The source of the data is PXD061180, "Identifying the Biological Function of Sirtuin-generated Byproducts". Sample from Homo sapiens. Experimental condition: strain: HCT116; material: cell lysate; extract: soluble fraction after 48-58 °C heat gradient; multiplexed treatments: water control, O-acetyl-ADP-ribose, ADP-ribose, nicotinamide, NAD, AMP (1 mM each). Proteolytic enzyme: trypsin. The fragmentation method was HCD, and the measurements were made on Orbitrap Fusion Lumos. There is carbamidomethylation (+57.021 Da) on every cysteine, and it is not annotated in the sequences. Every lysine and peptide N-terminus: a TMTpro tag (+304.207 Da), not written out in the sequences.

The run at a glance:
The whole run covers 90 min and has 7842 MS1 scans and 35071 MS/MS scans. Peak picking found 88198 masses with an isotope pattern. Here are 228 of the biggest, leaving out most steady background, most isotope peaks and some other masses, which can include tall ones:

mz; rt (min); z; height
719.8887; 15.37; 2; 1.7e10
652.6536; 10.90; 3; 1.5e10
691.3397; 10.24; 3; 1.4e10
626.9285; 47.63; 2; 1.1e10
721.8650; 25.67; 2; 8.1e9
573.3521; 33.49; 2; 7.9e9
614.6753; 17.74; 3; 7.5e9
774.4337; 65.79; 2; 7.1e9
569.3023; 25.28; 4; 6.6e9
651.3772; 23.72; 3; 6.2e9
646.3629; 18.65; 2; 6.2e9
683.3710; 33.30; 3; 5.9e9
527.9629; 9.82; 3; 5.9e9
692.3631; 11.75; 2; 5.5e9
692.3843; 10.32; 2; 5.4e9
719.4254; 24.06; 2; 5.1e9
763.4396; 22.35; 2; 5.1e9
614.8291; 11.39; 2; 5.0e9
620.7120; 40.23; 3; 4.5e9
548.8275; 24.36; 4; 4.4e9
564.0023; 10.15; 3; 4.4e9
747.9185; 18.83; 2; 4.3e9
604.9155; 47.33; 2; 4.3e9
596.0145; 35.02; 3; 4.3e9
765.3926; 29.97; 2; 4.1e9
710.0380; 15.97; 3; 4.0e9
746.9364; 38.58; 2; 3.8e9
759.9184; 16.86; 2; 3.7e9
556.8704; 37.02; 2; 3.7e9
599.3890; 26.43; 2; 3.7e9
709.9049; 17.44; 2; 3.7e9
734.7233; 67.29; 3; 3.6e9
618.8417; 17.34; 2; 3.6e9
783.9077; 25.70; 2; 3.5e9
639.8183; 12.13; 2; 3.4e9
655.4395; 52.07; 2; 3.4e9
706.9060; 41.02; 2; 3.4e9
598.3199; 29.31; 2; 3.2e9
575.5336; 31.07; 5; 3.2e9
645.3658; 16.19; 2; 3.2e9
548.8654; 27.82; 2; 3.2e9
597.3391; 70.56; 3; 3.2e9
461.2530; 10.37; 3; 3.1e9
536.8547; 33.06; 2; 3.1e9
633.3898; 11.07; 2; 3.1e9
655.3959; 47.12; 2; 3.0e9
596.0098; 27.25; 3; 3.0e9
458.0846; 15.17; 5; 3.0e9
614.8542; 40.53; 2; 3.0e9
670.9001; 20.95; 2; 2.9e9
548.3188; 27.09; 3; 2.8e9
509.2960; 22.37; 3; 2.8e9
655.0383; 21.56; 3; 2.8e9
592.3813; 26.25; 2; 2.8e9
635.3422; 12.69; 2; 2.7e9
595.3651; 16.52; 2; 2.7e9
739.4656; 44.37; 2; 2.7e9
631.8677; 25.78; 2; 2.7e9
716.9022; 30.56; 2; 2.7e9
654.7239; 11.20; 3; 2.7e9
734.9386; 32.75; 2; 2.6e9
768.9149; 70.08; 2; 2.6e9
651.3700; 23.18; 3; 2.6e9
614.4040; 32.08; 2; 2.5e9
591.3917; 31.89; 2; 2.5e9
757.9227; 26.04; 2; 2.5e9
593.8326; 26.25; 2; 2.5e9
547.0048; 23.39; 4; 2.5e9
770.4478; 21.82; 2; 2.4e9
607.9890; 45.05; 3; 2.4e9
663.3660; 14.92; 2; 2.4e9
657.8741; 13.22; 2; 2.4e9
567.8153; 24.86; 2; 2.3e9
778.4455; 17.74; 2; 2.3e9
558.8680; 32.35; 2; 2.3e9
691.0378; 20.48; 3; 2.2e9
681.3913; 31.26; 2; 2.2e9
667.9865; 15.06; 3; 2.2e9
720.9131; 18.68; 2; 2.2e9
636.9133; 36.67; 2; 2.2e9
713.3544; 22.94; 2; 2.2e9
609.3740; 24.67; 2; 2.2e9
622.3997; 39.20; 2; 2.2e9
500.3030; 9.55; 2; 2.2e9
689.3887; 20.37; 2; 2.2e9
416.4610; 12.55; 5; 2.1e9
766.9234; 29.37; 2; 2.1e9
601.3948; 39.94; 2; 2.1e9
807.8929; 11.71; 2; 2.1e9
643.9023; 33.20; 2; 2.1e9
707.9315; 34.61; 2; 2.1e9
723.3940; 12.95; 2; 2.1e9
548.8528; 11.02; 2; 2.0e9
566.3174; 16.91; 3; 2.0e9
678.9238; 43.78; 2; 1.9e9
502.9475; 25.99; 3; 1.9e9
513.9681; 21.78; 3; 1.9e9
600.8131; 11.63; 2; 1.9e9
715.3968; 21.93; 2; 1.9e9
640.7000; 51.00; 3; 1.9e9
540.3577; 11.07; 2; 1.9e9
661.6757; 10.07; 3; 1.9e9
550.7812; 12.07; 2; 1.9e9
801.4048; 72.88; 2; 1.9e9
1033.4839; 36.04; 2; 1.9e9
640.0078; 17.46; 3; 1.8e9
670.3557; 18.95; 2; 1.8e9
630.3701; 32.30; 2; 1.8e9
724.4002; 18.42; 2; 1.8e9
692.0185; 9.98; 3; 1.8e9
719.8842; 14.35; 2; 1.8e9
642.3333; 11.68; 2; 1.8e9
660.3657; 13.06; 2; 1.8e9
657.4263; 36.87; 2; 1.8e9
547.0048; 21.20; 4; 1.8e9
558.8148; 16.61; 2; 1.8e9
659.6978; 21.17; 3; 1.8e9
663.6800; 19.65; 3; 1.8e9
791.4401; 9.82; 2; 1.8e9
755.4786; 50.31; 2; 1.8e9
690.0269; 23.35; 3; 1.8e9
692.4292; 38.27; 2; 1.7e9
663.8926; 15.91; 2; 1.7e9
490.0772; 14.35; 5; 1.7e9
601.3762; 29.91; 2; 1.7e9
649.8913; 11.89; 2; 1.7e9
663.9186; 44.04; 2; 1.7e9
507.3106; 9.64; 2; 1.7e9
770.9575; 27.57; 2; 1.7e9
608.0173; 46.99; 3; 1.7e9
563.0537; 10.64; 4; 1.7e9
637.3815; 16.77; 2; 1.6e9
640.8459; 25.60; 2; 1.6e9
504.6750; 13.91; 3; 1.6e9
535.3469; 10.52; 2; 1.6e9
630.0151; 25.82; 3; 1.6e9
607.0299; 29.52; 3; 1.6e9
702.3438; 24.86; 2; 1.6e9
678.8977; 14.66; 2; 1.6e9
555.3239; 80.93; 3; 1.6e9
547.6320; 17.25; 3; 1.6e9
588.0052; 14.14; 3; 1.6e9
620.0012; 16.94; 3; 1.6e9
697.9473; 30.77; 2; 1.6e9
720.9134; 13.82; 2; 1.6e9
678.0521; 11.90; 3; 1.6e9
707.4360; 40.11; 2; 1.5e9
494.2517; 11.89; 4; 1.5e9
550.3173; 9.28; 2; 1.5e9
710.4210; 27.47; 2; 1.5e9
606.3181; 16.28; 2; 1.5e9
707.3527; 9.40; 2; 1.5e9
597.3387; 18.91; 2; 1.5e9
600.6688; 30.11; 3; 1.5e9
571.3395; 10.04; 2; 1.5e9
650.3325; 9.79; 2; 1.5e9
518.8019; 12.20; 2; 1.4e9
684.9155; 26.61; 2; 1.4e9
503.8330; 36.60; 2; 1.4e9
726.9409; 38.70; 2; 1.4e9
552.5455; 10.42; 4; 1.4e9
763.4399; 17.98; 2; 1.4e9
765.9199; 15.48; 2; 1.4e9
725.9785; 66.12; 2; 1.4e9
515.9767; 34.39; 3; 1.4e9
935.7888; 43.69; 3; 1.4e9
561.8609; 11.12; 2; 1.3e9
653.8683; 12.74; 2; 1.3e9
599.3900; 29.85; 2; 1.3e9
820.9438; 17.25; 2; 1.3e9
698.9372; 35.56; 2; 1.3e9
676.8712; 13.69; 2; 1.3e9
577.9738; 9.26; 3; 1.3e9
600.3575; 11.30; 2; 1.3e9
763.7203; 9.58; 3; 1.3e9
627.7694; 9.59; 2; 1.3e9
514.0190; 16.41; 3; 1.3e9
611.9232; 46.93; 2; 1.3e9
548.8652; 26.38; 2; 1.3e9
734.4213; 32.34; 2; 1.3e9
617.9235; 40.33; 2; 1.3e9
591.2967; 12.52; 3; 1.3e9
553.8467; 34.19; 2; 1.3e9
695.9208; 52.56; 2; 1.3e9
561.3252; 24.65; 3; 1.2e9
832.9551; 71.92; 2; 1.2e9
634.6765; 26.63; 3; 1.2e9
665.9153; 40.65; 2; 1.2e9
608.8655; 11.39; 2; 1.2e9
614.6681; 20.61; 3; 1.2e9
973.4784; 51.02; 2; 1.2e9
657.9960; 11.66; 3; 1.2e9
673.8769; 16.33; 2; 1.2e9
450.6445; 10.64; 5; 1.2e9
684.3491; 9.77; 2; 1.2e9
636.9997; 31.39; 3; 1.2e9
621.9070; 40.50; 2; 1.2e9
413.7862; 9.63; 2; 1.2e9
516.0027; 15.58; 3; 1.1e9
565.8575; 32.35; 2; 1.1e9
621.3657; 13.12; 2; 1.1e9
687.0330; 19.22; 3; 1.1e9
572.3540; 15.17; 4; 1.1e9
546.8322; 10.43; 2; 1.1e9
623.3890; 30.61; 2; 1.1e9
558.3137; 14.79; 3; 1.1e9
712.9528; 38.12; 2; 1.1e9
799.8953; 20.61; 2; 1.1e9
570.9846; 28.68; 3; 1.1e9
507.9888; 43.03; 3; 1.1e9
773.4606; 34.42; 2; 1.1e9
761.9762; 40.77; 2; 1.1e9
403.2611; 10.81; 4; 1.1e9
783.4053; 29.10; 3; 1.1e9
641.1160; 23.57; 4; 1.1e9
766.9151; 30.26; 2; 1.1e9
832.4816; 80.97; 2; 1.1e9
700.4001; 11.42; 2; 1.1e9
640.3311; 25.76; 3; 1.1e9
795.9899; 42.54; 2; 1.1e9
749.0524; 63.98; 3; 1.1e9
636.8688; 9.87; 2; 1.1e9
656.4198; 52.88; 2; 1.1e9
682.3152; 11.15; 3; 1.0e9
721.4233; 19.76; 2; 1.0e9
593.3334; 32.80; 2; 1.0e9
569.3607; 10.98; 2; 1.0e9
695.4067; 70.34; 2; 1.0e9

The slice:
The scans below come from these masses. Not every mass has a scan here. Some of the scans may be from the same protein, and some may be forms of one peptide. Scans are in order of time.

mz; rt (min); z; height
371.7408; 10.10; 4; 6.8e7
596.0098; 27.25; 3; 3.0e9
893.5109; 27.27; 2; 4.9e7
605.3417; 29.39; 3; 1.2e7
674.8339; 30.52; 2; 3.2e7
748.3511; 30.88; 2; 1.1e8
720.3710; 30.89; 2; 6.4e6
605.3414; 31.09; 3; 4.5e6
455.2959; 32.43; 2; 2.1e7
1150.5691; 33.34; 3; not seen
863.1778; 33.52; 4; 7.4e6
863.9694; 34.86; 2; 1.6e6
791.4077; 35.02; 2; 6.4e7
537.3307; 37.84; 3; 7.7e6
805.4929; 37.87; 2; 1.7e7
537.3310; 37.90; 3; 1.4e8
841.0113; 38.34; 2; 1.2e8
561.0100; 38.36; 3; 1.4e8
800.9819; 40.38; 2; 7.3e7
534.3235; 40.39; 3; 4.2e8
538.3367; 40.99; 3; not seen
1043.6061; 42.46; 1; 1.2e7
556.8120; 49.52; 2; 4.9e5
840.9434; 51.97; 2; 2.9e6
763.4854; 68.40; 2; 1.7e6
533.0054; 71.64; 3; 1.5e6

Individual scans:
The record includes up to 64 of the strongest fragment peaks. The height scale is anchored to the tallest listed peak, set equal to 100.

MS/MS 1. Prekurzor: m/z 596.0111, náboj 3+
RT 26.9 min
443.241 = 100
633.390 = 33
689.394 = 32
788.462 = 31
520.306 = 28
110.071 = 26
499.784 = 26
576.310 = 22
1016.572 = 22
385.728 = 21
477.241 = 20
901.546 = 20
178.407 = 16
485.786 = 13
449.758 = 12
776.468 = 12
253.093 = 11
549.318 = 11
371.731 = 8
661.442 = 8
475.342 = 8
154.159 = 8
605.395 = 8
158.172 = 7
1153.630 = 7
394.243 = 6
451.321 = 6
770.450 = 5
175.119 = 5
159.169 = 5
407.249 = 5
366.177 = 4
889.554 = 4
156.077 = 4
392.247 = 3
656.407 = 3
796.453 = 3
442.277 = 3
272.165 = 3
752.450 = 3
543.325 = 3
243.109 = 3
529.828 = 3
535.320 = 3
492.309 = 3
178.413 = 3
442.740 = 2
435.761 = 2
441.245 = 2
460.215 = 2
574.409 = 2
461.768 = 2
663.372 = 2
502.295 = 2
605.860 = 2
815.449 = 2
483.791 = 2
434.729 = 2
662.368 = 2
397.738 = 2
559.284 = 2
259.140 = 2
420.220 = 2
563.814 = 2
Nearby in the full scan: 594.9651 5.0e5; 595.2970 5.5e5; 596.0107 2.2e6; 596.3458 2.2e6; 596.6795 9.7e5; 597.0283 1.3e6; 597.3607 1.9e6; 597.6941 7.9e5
Peak identities: 175.12 (y1), 420.22 (y4), 477.24 (y5), 576.31 (y6), 689.39 (y7), 788.46 (y8), 901.55 (y9), 1016.57 (y10), 1153.63 (y11), 392.25 (b1), 520.31 (b2), 633.39 (b3), 770.45 (b4), 385.73 (b4++), 443.24 (b5++), 499.78 (b6++), 549.32 (b7++), 605.86 (b8++), 259.14 (y2-NH3), 460.22 (y5-NH3), 559.28 (y6-NH3), 502.30 (b2-H2O), 434.73 (b5-NH3++), 492.31 (a2), 605.40 (a3), 253.09 (internal HD), 366.18 (internal IHD), 110.07 (Imm-H)
Possible sequences:
1. SQIHDIVLVGGSTR [secure]
Protein: Heat shock cognate 71 kDa protein (HSPA8, P11142)

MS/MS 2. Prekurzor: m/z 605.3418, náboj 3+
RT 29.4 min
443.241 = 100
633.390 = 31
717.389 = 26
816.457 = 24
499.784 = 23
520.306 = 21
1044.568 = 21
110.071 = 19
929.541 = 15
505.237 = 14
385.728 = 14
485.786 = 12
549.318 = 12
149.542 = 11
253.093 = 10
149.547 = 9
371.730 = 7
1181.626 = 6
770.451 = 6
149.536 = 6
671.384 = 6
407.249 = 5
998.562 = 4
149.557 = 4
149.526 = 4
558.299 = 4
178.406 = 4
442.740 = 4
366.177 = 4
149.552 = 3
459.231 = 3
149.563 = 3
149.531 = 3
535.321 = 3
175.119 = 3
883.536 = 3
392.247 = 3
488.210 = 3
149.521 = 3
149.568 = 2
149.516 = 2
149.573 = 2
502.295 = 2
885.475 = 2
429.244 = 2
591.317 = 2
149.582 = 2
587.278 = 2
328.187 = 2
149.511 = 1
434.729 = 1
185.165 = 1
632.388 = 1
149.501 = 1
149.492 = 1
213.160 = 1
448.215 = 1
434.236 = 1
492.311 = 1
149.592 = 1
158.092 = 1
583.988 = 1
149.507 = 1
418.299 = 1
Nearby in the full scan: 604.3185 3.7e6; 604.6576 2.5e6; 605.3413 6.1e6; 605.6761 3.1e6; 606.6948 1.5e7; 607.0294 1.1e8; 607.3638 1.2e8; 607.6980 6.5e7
Compared with scan 1, the neutral mass is about 27.99 Da heavier. Recurring here: that scan's b2, b3, b4, b4++, b5++, b6++, b7++ and y1. Moved by the same mass: scan 1's y4 to 448.22, y5 to 505.24, y7 to 717.39, y8 to 816.46, y9 to 929.54.
Peak identities: 175.12 (y1), 448.22 (y4), 505.24 (y5), 717.39 (y7), 816.46 (y8), 929.54 (y9), 1044.57 (y10), 1181.63 (y11), 591.32 (y11++), 392.25 (b1), 520.31 (b2), 633.39 (b3), 770.45 (b4), 385.73 (b4++), 885.48 (b5), 443.24 (b5++), 998.56 (b6), 499.78 (b6++), 549.32 (b7++), 158.09 (y1-NH3), 488.21 (y5-NH3), 587.28 (y6-NH3), 502.30 (b2-H2O), 434.24 (b5-H2O++), 434.73 (b5-NH3++), 492.31 (a2), 185.17 (internal IV-CO), 213.16 (internal IV), 253.09 (internal HD), 328.19 (internal DIV), 366.18 (internal IHD), 110.07 (Imm-H)
Possible sequences:
1. SQIHDIVLVGGS[Formyl]TR [uncertain]
2. SQIHDIVLVGGST[Formyl]R [outside chance]
Same sequence; the site is what is uncertain.
Protein: Heat shock cognate 71 kDa protein (HSPA8, P11142)

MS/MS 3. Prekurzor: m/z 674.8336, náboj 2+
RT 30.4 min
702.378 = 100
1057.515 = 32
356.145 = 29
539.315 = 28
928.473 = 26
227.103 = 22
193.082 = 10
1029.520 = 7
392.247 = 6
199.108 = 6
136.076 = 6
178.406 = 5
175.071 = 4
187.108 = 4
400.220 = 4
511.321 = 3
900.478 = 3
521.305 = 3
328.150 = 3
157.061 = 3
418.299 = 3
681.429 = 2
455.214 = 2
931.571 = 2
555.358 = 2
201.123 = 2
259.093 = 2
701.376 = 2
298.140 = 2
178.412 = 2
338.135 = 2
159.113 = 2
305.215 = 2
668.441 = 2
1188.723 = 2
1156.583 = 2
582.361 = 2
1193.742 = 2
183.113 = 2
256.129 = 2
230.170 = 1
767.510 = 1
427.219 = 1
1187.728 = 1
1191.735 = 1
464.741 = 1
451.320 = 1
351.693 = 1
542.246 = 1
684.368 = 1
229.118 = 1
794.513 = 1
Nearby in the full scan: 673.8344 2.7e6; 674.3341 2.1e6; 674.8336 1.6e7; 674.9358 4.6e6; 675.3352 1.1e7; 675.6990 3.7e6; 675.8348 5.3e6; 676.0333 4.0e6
Peak identities: 193.08 (y2), 392.25 (b1), 539.32 (b2), 702.38 (b3), 928.47 (b5), 1057.52 (b6), 1156.58 (b7), 175.07 (y2-H2O), 521.31 (b2-H2O), 684.37 (b3-H2O), 511.32 (a2), 900.48 (a5), 1029.52 (a6), 159.11 (internal VS-CO), 187.11 (internal VS), 199.11 (internal PE-CO), 201.12 (internal EV-CO), 227.10 (internal PE), 229.12 (internal EV), 259.09 (internal EE), 338.14 (internal PEE-H2O), 356.15 (internal PEE), 455.21 (internal PEEV), 542.25 (internal PEEVS), 136.08 (Imm-Y), 305.22 (cleaved tag)
Possible sequences:
1. SFYPEEVSS [secure]
Protein: Heat shock cognate 71 kDa protein (HSPA8, P11142)

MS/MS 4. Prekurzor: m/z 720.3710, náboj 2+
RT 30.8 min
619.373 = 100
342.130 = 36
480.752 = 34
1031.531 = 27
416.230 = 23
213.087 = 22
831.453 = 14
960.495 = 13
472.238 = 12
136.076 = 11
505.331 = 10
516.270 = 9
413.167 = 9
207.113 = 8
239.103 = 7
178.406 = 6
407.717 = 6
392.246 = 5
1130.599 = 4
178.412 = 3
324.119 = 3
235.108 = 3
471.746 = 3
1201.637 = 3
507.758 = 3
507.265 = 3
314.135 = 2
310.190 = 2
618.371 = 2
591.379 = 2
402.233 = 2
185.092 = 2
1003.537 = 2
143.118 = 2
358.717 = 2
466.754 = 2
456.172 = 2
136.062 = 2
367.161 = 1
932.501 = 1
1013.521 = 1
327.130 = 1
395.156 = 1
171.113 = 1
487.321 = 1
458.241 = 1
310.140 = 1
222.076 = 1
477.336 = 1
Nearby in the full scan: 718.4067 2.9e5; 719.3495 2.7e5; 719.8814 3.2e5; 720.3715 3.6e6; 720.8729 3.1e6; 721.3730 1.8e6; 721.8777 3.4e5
Peak identities: 239.10 (y2), 310.14 (y3), 392.25 (b1), 505.33 (b2), 619.37 (b3), 831.45 (b5), 960.50 (b6), 1031.53 (b7), 1130.60 (b8), 1201.64 (b9), 487.32 (b2-H2O), 1013.52 (b7-H2O), 477.34 (a2), 591.38 (a3), 932.50 (a6), 1003.54 (a7), 143.12 (internal AV-CO), 171.11 (internal AV), 185.09 (internal PD-CO), 207.11 (internal AY-CO), 213.09 (internal PD), 235.11 (internal AY), 324.12 (internal PDE-H2O), 327.13 (internal NPD), 342.13 (internal PDE), 413.17 (internal PDEA), 456.17 (internal NPDE), 136.08 (Imm-Y)
Possible sequences:
1. SINPDEAVAYG [secure]
Protein: Heat shock cognate 71 kDa protein (HSPA8, P11142) (or a close relative)

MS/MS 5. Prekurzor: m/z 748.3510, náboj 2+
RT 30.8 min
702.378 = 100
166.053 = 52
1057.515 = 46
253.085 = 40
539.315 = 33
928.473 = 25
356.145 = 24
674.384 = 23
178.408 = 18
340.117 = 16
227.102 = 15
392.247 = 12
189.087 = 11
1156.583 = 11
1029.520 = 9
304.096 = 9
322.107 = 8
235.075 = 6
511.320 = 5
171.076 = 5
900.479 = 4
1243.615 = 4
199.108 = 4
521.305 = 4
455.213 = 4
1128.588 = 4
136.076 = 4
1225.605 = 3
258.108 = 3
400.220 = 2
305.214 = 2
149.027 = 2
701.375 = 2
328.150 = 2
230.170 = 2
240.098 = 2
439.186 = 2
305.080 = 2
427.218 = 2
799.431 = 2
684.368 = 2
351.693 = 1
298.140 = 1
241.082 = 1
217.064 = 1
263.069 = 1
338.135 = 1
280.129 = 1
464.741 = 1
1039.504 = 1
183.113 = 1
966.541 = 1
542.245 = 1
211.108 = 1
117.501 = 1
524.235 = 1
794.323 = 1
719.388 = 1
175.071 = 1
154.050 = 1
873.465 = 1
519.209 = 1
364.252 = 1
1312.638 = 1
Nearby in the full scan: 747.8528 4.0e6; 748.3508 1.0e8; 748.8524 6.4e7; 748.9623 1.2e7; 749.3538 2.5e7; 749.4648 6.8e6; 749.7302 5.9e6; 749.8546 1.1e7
Compared with scan 3, this peptide measures about 147.03 Da heavier. Shared peaks include that scan's b1, b2, b3, b5, b6 and b7. Moved by the same mass: scan 3's y2 to 340.12 (y3 here).
Peak identities: 166.05 (y1), 253.09 (y2), 340.12 (y3), 439.19 (y4), 794.32 (y7), 392.25 (b1), 539.32 (b2), 702.38 (b3), 799.43 (b4), 928.47 (b5), 1057.52 (b6), 1156.58 (b7), 1243.62 (b8), 189.09 (y2-CH4SO), 235.08 (y2-H2O), 322.11 (y3-H2O), 521.31 (b2-H2O), 684.37 (b3-H2O), 1039.50 (b6-H2O), 1225.61 (b8-H2O), 1312.64 (b9-H2O), 364.25 (a1), 511.32 (a2), 674.38 (a3), 900.48 (a5), 1029.52 (a6), 1128.59 (a7), 175.07 (internal SS), 199.11 (internal PE-CO), 227.10 (internal PE), 338.14 (internal PEE-H2O), 356.15 (internal PEE), 455.21 (internal PEEV), 519.21 (internal YPEE), 542.25 (internal PEEVS), 136.08 (Imm-Y), 305.21 (cleaved tag)
Possible sequences:
1. SFYPEEVSSM[Oxidation] [secure]
Protein: Heat shock cognate 71 kDa protein (HSPA8, P11142)

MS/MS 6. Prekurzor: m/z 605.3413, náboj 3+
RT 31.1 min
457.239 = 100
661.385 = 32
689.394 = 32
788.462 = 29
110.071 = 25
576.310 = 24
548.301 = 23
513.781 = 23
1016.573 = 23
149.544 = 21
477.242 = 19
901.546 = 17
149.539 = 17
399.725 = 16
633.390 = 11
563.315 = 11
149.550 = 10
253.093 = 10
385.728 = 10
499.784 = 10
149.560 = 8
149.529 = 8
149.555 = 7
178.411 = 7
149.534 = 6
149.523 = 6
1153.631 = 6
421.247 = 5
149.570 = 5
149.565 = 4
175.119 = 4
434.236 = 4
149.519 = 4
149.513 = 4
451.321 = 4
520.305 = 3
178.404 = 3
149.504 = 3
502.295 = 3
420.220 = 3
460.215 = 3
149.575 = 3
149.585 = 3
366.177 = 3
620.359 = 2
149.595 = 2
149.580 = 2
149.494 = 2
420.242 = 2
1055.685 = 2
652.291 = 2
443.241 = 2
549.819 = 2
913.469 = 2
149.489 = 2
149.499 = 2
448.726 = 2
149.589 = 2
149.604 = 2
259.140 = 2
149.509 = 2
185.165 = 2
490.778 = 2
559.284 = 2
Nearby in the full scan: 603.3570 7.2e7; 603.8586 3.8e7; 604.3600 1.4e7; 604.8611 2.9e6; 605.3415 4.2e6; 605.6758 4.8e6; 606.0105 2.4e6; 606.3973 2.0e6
Relative to scan 1, the neutral mass is about 27.99 Da heavier. The peaks in common include that scan's y4, y5, y6, y7, y8, y9, y10 and y11. Moved by the same mass, divided by the ion's charge: that scan's b1 to 420.24, b2 to 548.30, b3 to 661.39, b4++ to 399.73, b5++ to 457.24.
Peak identities: 175.12 (y1), 420.22 (y4), 477.24 (y5), 576.31 (y6), 689.39 (y7), 788.46 (y8), 901.55 (y9), 1016.57 (y10), 1153.63 (y11), 420.24 (b1), 548.30 (b2), 661.39 (b3), 399.73 (b4++), 913.47 (b5), 457.24 (b5++), 513.78 (b6++), 563.32 (b7++), 259.14 (y2-NH3), 460.22 (y5-NH3), 559.28 (y6-NH3), 385.73 (y8-H2O++), 499.78 (y10-H2O++), 448.73 (b5-NH3++), 520.31 (a2), 633.39 (a3), 253.09 (internal HD), 366.18 (internal IHD), 110.07 (Imm-H)
Possible sequences:
1. S[Formyl]QIHDIVLVGGSTR [probable]
Protein: Heat shock cognate 71 kDa protein (HSPA8, P11142)

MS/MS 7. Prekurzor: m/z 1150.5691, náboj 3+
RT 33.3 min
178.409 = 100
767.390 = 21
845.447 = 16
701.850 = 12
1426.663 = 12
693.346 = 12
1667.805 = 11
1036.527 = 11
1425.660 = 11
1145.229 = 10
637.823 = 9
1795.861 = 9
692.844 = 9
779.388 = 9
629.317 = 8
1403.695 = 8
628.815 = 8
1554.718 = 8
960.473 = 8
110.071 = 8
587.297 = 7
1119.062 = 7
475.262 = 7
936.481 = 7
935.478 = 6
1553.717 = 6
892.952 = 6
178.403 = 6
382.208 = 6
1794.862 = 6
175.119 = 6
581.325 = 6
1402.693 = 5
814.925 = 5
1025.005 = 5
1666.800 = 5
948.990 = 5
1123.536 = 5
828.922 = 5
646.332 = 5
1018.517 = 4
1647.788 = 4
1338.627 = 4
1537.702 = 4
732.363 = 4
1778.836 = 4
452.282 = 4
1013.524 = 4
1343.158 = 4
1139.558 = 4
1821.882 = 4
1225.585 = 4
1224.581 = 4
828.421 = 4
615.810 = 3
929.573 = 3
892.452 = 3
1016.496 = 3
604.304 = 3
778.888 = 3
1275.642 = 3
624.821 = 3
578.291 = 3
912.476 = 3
Peak identities: 175.12 (y1), 475.26 (y4), 604.30 (y5), 732.36 (y6), 845.45 (y7), 960.47 (y8), 1123.54 (y9), 1224.58 (y10), 1338.63 (y11), 1425.66 (y12), 1553.72 (y13), 1666.80 (y14), 1794.86 (y15), 452.28 (b1), 581.33 (b2), 767.39 (b4), 935.48 (b6), 1036.53 (b7), 587.30 (b8++), 637.82 (b9++), 1402.69 (b10), 701.85 (b10++), 778.89 (b12++), 828.42 (b13++), 892.45 (b14++), 948.99 (b15++), 1426.66 (y26-NH3++), 1018.52 (b7-H2O), 578.29 (b8-H2O++), 628.82 (b9-H2O++), 692.84 (b10-H2O++), 382.21 (internal QPGV), 110.07 (Imm-H), 629.32 (b9-H2O++ 13C), 693.35 (b10-H2O++ 13C), 828.92 (b13++ 13C), 892.95 (b14++ 13C), 936.48 (b6 13C), 1225.59 (y10 13C), 1403.70 (b10 13C), 1554.72 (y13 13C), 1795.86 (y15 13C)
Possible sequences:
1. FEGEPATHTQPGVQLQSNTYDLQESNVR [secure]
Protein: Septin-6 (SEPTIN6, Q14141)

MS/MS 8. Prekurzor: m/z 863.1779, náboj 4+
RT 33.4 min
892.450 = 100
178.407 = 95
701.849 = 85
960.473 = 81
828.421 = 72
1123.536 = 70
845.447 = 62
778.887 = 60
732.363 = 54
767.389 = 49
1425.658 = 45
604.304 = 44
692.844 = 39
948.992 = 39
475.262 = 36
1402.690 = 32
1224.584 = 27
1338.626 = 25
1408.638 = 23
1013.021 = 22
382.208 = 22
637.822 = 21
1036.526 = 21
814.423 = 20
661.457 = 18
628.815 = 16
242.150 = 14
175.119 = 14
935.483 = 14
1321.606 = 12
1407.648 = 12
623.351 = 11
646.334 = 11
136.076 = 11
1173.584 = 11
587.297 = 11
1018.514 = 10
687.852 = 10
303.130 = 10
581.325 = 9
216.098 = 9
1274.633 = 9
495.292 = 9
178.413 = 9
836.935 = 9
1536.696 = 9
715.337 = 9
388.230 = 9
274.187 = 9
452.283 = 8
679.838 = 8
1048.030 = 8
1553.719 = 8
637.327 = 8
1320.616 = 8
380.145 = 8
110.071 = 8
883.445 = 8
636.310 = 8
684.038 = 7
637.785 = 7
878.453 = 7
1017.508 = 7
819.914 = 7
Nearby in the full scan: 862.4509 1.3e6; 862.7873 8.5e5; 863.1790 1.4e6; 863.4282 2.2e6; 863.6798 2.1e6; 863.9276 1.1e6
Same neutral mass as scan 7, in a different charge state and at about the same time. The peaks in common include scan 7's y6, y7, y8, y9, y10, y11, y12 and y13.
Peak identities: 175.12 (y1), 274.19 (y2), 388.23 (y3), 475.26 (y4), 604.30 (y5), 732.36 (y6), 845.45 (y7), 960.47 (y8), 1123.54 (y9), 1224.58 (y10), 1338.63 (y11), 1425.66 (y12), 1553.72 (y13), 452.28 (b1), 581.33 (b2), 767.39 (b4), 935.48 (b6), 1036.53 (b7), 1173.58 (b8), 587.30 (b8++), 1274.63 (b9), 637.82 (b9++), 1402.69 (b10), 701.85 (b10++), 778.89 (b12++), 828.42 (b13++), 892.45 (b14++), 948.99 (b15++), 1013.02 (b16++), 715.34 (y6-NH3), 1320.62 (y11-H2O), 1321.61 (y11-NH3), 1407.65 (y12-H2O), 1408.64 (y12-NH3), 1536.70 (y13-NH3), 1018.51 (b7-H2O), 628.82 (b9-H2O++), 692.84 (b10-H2O++), 819.91 (b13-NH3++), 883.45 (b14-H2O++), 1048.03 (b17-NH3++), 216.10 (internal QS), 242.15 (internal QL), 303.13 (internal SNT), 380.15 (internal TYD), 382.21 (internal QPGV), 495.29 (internal PGVQL), 623.35 (internal PGVQLQ), 636.31 (internal PATHTQ), 110.07 (Imm-H), 136.08 (Imm-Y)
Possible sequences:
1. FEGEPATHTQPGVQLQSNTYDLQESNVR [secure]
Protein: Septin-6 (SEPTIN6, Q14141)

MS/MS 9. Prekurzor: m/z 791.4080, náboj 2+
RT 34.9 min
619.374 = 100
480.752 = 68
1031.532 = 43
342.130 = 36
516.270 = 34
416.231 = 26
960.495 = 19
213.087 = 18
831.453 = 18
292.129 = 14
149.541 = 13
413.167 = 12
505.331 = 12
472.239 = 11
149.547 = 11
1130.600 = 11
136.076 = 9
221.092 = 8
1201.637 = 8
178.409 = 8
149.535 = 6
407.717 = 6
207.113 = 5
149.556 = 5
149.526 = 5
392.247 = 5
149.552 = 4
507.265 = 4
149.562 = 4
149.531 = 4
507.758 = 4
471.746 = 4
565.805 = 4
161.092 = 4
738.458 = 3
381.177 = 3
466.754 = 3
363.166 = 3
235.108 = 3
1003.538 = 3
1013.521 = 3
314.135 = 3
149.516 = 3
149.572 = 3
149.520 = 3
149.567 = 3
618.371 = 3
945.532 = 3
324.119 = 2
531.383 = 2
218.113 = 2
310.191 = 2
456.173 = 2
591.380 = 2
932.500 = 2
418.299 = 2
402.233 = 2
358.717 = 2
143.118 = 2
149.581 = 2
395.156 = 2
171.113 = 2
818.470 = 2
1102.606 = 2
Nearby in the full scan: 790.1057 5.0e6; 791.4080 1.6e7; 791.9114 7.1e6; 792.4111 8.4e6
Against scan 4, the neutral mass is about 142.07 Da heavier. The peaks in common include scan 4's b1, b2, b3, b5, b6, b7, b8 and b9. Moved by the same mass: that scan's y2 to 381.18 (y4 here).
Peak identities: 161.09 (y2), 218.11 (y3), 381.18 (y4), 392.25 (b1), 505.33 (b2), 619.37 (b3), 831.45 (b5), 960.50 (b6), 1031.53 (b7), 1130.60 (b8), 1201.64 (b9), 363.17 (y4-H2O), 1013.52 (b7-H2O), 591.38 (a3), 932.50 (a6), 1003.54 (a7), 1102.61 (a8), 292.13 (internal AYG), 324.12 (internal PDE-H2O), 342.13 (internal PDE), 413.17 (internal PDEA), 456.17 (internal NPDE), 136.08 (Imm-Y)
Possible sequences:
1. SINPDEAVAYGAA [secure]
Protein: Heat shock cognate 71 kDa protein (HSPA8, P11142) (or a close relative)

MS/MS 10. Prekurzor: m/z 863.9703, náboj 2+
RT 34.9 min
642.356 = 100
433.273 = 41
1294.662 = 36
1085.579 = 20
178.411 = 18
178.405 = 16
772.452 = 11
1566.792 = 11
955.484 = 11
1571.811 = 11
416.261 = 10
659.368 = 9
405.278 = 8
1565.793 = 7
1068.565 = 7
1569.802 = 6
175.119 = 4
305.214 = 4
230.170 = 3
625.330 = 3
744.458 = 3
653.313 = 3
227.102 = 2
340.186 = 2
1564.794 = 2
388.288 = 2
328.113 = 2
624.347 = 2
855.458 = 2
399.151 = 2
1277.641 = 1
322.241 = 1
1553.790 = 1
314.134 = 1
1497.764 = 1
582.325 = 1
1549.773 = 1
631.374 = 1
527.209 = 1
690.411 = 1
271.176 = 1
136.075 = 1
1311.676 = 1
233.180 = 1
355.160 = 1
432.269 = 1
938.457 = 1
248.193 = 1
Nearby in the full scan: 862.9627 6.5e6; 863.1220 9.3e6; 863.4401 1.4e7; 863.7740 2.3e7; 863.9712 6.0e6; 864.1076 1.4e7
Peak identities: 175.12 (y1), 416.26 (y4), 642.36 (y6), 955.48 (y9), 1068.57 (y10), 1294.66 (y12), 433.27 (b1), 659.37 (b3), 772.45 (b4), 1085.58 (b7), 1311.68 (b9), 271.18 (y2-NH3), 624.35 (y6-H2O), 625.33 (y6-NH3), 938.46 (y9-NH3), 1277.64 (y12-NH3), 405.28 (a1), 631.37 (a3), 744.46 (a4), 855.46 (precursor-NH3++), 227.10 (internal PE), 314.13 (internal PTD), 340.19 (internal PEL), 355.16 (internal PEGA), 399.15 (internal DPEG), 653.31 (internal PELPTD), 305.21 (cleaved tag)
Possible sequences:
1. QPELPTDPEGALR [secure]
Protein: Protein phosphatase 1F (PPM1F, P49593)

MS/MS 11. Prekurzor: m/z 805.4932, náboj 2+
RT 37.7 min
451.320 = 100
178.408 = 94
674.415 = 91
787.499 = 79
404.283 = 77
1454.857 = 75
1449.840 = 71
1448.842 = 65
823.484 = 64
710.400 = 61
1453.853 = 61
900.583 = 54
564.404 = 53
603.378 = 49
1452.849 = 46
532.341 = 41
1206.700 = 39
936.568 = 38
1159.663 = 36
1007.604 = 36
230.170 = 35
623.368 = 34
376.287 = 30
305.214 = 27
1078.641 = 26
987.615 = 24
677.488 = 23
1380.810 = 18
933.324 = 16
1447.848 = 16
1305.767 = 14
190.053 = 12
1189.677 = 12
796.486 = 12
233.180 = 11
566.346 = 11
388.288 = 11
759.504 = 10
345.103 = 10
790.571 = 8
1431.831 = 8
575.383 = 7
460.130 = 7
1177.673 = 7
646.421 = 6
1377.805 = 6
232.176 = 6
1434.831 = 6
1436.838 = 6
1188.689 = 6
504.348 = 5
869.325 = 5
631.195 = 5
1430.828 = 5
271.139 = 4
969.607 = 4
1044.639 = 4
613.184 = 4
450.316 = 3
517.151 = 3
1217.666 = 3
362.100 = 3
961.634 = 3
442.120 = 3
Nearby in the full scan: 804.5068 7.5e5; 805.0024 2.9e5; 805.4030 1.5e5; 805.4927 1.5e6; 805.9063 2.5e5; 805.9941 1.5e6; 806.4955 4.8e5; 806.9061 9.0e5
Peak identities: 451.32 (y1), 566.35 (y2), 623.37 (y3), 710.40 (y4), 823.48 (y5), 936.57 (y6), 1007.60 (y7), 1078.64 (y8), 1206.70 (y9), 404.28 (b1), 532.34 (b2), 603.38 (b3), 674.42 (b4), 787.50 (b5), 900.58 (b6), 987.62 (b7), 1044.64 (b8), 1159.66 (b9), 1188.69 (y9-H2O), 1189.68 (y9-NH3), 969.61 (b7-H2O), 376.29 (a1), 504.35 (a2), 575.38 (a3), 646.42 (a4), 759.50 (a5), 796.49 (precursor-H2O++), 271.14 (internal QAA), 305.21 (cleaved tag)
Possible sequences:
1. VQAAILSGDK [secure]
Protein: Heat shock cognate 71 kDa protein (HSPA8, P11142)

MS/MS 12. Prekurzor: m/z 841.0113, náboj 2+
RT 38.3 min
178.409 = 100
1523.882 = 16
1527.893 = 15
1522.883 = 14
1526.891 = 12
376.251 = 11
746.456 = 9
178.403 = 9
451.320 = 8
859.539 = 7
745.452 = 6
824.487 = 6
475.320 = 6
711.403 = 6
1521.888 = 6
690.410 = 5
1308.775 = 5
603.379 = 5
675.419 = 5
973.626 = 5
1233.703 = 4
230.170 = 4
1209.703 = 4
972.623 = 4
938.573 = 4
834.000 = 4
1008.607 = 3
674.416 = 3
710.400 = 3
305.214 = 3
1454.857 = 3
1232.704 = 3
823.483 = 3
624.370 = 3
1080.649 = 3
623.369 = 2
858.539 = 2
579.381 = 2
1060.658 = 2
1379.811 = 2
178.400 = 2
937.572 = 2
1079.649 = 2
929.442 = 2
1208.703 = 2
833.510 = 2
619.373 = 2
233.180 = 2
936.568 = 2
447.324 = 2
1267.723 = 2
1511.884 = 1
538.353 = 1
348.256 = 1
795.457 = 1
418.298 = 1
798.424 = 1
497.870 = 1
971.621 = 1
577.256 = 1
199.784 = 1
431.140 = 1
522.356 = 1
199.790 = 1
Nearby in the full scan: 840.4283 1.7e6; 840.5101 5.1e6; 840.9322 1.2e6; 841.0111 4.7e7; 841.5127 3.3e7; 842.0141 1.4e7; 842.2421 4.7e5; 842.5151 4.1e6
Against scan 11, this peptide measures about 71.04 Da heavier. The peaks in common include scan 11's y1, y3, y4, y5 and y6. Shifted by that mass: scan 11's b1 to 475.32 (b2 here), b2 to 603.38 (b3 here), b3 to 674.42 (b4 here), b4 to 745.45 (b5 here), b5 to 858.54 (b6 here).
Peak identities: 451.32 (y1), 623.37 (y3), 710.40 (y4), 823.48 (y5), 936.57 (y6), 376.25 (b1), 475.32 (b2), 603.38 (b3), 674.42 (b4), 745.45 (b5), 858.54 (b6), 971.62 (b7), 348.26 (a1), 447.32 (a2), 305.21 (cleaved tag)
Possible sequences:
1. AVQAAILSGDK [secure]
Protein: Heat shock cognate 71 kDa protein (HSPA8, P11142)

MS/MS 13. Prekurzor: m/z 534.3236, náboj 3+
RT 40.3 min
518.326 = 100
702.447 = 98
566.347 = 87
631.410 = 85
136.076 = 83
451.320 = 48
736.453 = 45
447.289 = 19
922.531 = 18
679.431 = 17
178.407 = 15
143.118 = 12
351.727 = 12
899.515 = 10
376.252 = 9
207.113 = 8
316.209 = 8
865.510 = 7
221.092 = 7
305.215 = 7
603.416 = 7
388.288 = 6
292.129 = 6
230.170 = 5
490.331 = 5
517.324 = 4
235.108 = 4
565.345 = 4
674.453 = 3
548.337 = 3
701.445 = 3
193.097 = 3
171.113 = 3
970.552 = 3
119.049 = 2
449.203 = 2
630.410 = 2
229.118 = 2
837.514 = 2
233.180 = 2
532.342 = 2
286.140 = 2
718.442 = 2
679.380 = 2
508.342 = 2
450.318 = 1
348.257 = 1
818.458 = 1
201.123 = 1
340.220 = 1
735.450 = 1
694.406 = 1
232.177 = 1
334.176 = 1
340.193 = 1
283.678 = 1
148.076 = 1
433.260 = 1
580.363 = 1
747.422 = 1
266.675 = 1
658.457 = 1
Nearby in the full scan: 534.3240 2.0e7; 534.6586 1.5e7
Peak identities: 451.32 (y1), 566.35 (y2), 283.68 (y2++), 679.43 (y3), 340.22 (y3++), 736.45 (y4), 899.52 (y5), 970.55 (y6), 376.25 (b1), 447.29 (b2), 518.33 (b3), 631.41 (b4), 702.45 (b5), 865.51 (b6), 922.53 (b7), 548.34 (y2-H2O), 718.44 (y4-H2O), 348.26 (a1), 490.33 (a3), 603.42 (a4), 674.45 (a5), 837.51 (a6), 143.12 (internal GL-CO), 171.11 (internal GL), 193.10 (internal YG-CO), 201.12 (internal LD-CO), 207.11 (internal AY-CO), 221.09 (internal YG), 229.12 (internal LD), 235.11 (internal AY), 286.14 (internal GLD), 292.13 (internal AYG), 334.18 (internal YGL), 449.20 (internal YGLD), 136.08 (Imm-Y), 305.22 (cleaved tag)
Possible sequences:
1. AAALAYGLDK [uncertain]
2. AAAIAYGLDK [uncertain]
I/L variants: identical fragment masses.
Protein: Heat shock cognate 71 kDa protein (HSPA8, P11142) (or a close relative)

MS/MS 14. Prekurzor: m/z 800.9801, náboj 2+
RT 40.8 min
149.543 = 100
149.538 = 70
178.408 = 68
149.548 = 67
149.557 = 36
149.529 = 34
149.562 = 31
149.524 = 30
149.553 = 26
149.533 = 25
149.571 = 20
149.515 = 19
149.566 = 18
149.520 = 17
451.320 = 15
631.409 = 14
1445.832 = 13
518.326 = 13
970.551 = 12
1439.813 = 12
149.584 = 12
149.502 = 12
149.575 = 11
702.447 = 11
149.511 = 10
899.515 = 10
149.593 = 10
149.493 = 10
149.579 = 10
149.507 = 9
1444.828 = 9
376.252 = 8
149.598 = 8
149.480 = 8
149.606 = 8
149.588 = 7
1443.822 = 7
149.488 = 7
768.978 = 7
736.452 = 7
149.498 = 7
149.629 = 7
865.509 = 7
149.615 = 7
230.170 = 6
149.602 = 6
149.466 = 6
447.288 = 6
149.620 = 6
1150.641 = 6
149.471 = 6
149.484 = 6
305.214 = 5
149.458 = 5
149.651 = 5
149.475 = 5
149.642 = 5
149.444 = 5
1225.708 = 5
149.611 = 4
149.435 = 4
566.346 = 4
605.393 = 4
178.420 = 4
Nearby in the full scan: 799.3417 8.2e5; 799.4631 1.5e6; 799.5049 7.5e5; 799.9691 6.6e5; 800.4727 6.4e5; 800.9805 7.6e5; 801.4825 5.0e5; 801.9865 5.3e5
Peak identities: 451.32 (y1), 566.35 (y2), 736.45 (y4), 899.52 (y5), 970.55 (y6), 1225.71 (y9), 376.25 (b1), 447.29 (b2), 518.33 (b3), 631.41 (b4), 702.45 (b5), 865.51 (b6), 1150.64 (b9), 305.21 (cleaved tag)
Possible sequences:
1. AAALAYGLDK [uncertain]
2. AAAIAYGLDK [uncertain]
I/L variants: identical fragment masses.
Protein: Heat shock cognate 71 kDa protein (HSPA8, P11142) (or a close relative)

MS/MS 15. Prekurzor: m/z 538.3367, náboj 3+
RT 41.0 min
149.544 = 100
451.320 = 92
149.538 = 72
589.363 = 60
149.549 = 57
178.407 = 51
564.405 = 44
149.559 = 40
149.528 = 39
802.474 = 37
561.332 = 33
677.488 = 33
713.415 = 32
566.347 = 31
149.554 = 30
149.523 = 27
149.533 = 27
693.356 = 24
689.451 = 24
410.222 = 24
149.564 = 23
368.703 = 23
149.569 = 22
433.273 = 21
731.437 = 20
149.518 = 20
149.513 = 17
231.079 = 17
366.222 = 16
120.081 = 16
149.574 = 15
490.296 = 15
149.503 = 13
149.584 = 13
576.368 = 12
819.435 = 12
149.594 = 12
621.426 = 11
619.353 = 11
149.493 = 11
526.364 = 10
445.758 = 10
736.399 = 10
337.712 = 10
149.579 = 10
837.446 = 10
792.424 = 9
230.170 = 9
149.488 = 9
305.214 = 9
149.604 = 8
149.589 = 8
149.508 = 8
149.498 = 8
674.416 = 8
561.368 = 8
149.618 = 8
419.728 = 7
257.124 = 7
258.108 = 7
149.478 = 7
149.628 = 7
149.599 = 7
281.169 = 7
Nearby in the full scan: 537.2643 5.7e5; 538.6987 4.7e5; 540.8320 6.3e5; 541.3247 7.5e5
Peak identities: 451.32 (y1), 564.41 (y2), 677.49 (y3), 433.27 (b2), 490.30 (b3), 589.36 (b4), 736.40 (b5), 837.45 (b6), 819.44 (b6-H2O), 561.37 (a4), 305.21 (cleaved tag)
Possible sequences:
1. AGGVM[Oxidation]TVLIK [secure]
Protein: Heat shock cognate 71 kDa protein (HSPA8, P11142)

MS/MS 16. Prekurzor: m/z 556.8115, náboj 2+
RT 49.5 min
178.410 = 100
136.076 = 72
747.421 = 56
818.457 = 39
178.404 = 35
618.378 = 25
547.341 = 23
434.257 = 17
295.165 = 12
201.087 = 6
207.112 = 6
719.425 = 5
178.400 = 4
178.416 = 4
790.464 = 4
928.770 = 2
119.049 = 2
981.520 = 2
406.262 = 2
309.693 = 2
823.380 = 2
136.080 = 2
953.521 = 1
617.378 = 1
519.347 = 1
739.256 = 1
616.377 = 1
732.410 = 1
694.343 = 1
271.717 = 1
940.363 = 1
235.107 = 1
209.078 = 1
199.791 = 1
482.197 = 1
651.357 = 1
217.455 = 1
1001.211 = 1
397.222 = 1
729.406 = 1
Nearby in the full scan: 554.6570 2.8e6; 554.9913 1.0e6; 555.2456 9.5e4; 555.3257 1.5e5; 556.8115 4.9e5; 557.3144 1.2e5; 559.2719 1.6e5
Peak identities: 295.17 (y2), 434.26 (b1), 547.34 (b2), 618.38 (b3), 747.42 (b4), 818.46 (b5), 981.52 (b6), 729.41 (b4-H2O), 406.26 (a1), 519.35 (a2), 719.43 (a4), 790.46 (a5), 953.52 (a6), 201.09 (internal AE), 207.11 (internal AY-CO), 235.11 (internal AY), 136.08 (Imm-Y)
Possible sequences:
1. EIAEAYL [secure]
Protein: Heat shock cognate 71 kDa protein (HSPA8, P11142) (or a close relative)

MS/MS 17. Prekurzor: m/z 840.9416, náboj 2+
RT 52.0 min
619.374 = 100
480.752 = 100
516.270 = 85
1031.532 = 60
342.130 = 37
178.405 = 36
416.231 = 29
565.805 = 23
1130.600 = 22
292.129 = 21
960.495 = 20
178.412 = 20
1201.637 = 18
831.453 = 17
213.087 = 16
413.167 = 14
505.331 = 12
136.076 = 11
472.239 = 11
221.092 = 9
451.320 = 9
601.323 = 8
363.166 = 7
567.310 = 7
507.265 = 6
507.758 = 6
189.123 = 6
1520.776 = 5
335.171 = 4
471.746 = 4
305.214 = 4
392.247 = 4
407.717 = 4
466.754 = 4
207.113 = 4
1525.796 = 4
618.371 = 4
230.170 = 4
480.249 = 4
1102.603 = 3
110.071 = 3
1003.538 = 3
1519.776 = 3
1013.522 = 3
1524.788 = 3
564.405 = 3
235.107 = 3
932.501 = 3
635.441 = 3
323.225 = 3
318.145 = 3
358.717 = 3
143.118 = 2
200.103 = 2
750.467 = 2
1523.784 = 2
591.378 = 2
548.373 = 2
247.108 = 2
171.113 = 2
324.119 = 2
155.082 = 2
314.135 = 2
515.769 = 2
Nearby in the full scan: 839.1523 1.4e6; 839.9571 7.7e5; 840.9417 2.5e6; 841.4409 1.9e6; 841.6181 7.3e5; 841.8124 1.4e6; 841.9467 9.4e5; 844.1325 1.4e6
Relative to scan 9, the neutral mass is about 99.07 Da heavier. Recurring here: scan 9's b1, b2, b3, b5, b6, b7, b8 and b9. Moved by the same mass: scan 9's y4 to 480.25 (y5 here).
Peak identities: 189.12 (y2), 480.25 (y5), 392.25 (b1), 505.33 (b2), 619.37 (b3), 831.45 (b5), 960.50 (b6), 1031.53 (b7), 1130.60 (b8), 1201.64 (b9), 171.11 (y2-H2O), 1013.52 (b7-H2O), 591.38 (a3), 932.50 (a6), 1003.54 (a7), 1102.60 (a8), 200.10 (internal GAA), 292.13 (internal AYG), 324.12 (internal PDE-H2O), 342.13 (internal PDE), 363.17 (internal AYGA), 413.17 (internal PDEA), 136.08 (Imm-Y), 305.21 (cleaved tag)
Possible sequences:
1. SINPDEAVAYGAAV [secure]
Protein: Heat shock cognate 71 kDa protein (HSPA8, P11142) (or a close relative)

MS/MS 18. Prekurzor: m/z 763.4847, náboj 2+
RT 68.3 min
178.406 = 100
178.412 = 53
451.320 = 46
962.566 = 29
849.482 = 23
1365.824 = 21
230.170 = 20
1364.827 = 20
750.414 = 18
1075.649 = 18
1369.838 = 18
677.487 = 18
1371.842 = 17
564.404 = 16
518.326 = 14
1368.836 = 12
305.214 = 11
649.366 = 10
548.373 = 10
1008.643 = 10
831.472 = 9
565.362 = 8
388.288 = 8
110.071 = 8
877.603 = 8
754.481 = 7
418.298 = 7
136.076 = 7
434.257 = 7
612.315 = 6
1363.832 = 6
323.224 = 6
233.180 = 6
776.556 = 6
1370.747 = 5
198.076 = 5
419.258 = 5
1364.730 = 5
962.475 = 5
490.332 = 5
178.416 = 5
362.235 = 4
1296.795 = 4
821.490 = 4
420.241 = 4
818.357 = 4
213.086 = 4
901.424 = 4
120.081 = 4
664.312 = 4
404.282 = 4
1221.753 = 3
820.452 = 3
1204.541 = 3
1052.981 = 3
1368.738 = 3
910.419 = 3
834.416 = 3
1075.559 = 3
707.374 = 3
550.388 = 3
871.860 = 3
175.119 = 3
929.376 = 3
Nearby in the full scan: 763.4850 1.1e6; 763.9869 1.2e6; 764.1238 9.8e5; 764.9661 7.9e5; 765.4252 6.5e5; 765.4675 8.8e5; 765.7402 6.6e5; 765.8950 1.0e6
Relative to scan 15, the neutral mass is about 87.03 Da lighter. Shared peaks include that scan's y1, y2 and y3. Shifted by that mass: scan 15's b5 to 649.37 (b4 here), b6 to 750.41 (b5 here).
Peak identities: 451.32 (y1), 564.40 (y2), 677.49 (y3), 776.56 (y4), 877.60 (y5), 1008.64 (y6), 362.24 (b1), 419.26 (b2), 518.33 (b3), 649.37 (b4), 750.41 (b5), 849.48 (b6), 962.57 (b7), 1075.65 (b8), 831.47 (b6-H2O), 490.33 (a3), 821.49 (a6), 754.48 (precursor-H2O++), 305.21 (cleaved tag)
Possible sequences:
1. GGVMTVLIK [secure]
Protein: Heat shock cognate 71 kDa protein (HSPA8, P11142)

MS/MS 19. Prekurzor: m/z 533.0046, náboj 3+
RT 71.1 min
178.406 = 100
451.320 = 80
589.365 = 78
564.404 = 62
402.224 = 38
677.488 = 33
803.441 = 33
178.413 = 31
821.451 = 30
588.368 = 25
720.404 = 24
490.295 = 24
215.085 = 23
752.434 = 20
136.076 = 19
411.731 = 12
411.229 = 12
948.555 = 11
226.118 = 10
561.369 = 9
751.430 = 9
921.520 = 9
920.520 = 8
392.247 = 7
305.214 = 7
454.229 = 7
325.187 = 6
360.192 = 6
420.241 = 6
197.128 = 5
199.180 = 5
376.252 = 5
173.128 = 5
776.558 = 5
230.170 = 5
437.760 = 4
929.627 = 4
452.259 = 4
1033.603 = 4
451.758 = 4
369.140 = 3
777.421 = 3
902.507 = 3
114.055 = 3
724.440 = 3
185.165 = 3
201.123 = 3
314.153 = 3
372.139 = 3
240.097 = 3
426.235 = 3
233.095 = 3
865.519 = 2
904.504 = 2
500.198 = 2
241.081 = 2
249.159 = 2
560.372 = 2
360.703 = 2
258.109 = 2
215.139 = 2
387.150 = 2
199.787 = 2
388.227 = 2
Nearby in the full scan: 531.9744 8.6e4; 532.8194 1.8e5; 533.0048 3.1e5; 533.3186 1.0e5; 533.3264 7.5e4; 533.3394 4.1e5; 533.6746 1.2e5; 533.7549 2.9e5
Against scan 15, the neutral mass is about 16.00 Da lighter. The peaks in common include that scan's b3, b4, y1, y2 and y3. Shifted by that mass: scan 15's b5 to 720.40, b6 to 821.45.
Peak identities: 451.32 (y1), 564.40 (y2), 677.49 (y3), 776.56 (y4), 376.25 (b1), 490.30 (b3), 589.37 (b4), 720.40 (b5), 821.45 (b6), 920.52 (b7), 1033.60 (b8), 803.44 (b6-H2O), 902.51 (b7-H2O), 561.37 (a4), 173.13 (internal TV-CO), 201.12 (internal TV), 215.09 (internal MT-H2O), 233.10 (internal MT), 305.21 (cleaved tag), 921.52 (b7 13C)
Possible sequences:
1. AGGVMTVLIK [secure]
Protein: Heat shock cognate 71 kDa protein (HSPA8, P11142)

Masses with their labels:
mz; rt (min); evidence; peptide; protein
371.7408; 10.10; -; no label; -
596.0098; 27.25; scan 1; SQIHDIVLVGGSTR; HSPA8
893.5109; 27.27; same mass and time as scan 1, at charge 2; SQIHDIVLVGGSTR; HSPA8
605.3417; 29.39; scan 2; SQIHDIVLVGGS[Formyl]TR (site uncertain); HSPA8
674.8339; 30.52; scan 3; SFYPEEVSS; HSPA8
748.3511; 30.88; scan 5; SFYPEEVSSM[Oxidation]; HSPA8
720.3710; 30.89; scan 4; SINPDEAVAYG; HSPA8 (or a close relative)
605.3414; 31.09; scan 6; S[Formyl]QIHDIVLVGGSTR; HSPA8
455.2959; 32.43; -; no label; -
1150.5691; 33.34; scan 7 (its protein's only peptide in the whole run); FEGEPATHTQPGVQLQSNTYDLQESNVR; SEPTIN6 (rests on one peptide)
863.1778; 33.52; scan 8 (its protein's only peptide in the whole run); FEGEPATHTQPGVQLQSNTYDLQESNVR; SEPTIN6 (rests on one peptide)
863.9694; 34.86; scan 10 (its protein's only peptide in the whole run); QPELPTDPEGALR; PPM1F (rests on one peptide)
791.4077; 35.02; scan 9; SINPDEAVAYGAA; HSPA8 (or a close relative)
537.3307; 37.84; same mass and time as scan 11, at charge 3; VQAAILSGDK; HSPA8
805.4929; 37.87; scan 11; VQAAILSGDK; HSPA8
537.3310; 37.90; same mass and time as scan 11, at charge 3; VQAAILSGDK; HSPA8
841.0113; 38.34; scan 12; AVQAAILSGDK; HSPA8
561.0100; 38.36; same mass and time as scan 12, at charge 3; AVQAAILSGDK; HSPA8
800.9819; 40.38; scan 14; AAALAYGLDK (I or L uncertain); HSPA8 (or a close relative)
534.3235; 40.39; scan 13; AAALAYGLDK (I or L uncertain); HSPA8 (or a close relative)
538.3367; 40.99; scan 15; AGGVM[Oxidation]TVLIK; HSPA8
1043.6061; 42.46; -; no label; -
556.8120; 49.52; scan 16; EIAEAYL; HSPA8 (or a close relative)
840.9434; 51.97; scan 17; SINPDEAVAYGAAV; HSPA8 (or a close relative)
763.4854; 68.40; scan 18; GGVMTVLIK; HSPA8
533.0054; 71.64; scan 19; AGGVMTVLIK; HSPA8

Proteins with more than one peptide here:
- Scans 1, 2, 3, 4, 5, 6, 9, 11, 12, 13, 14, 15, 16, 17, 18 and 19: 12 peptides of Heat shock cognate 71 kDa protein (HSPA8, P11142). These scans cover residues 113-122, 129-135, 178-187, 329-342, 362-384 and 406-415 of its 646 residues. 5 of the peptides could also come from a close relative.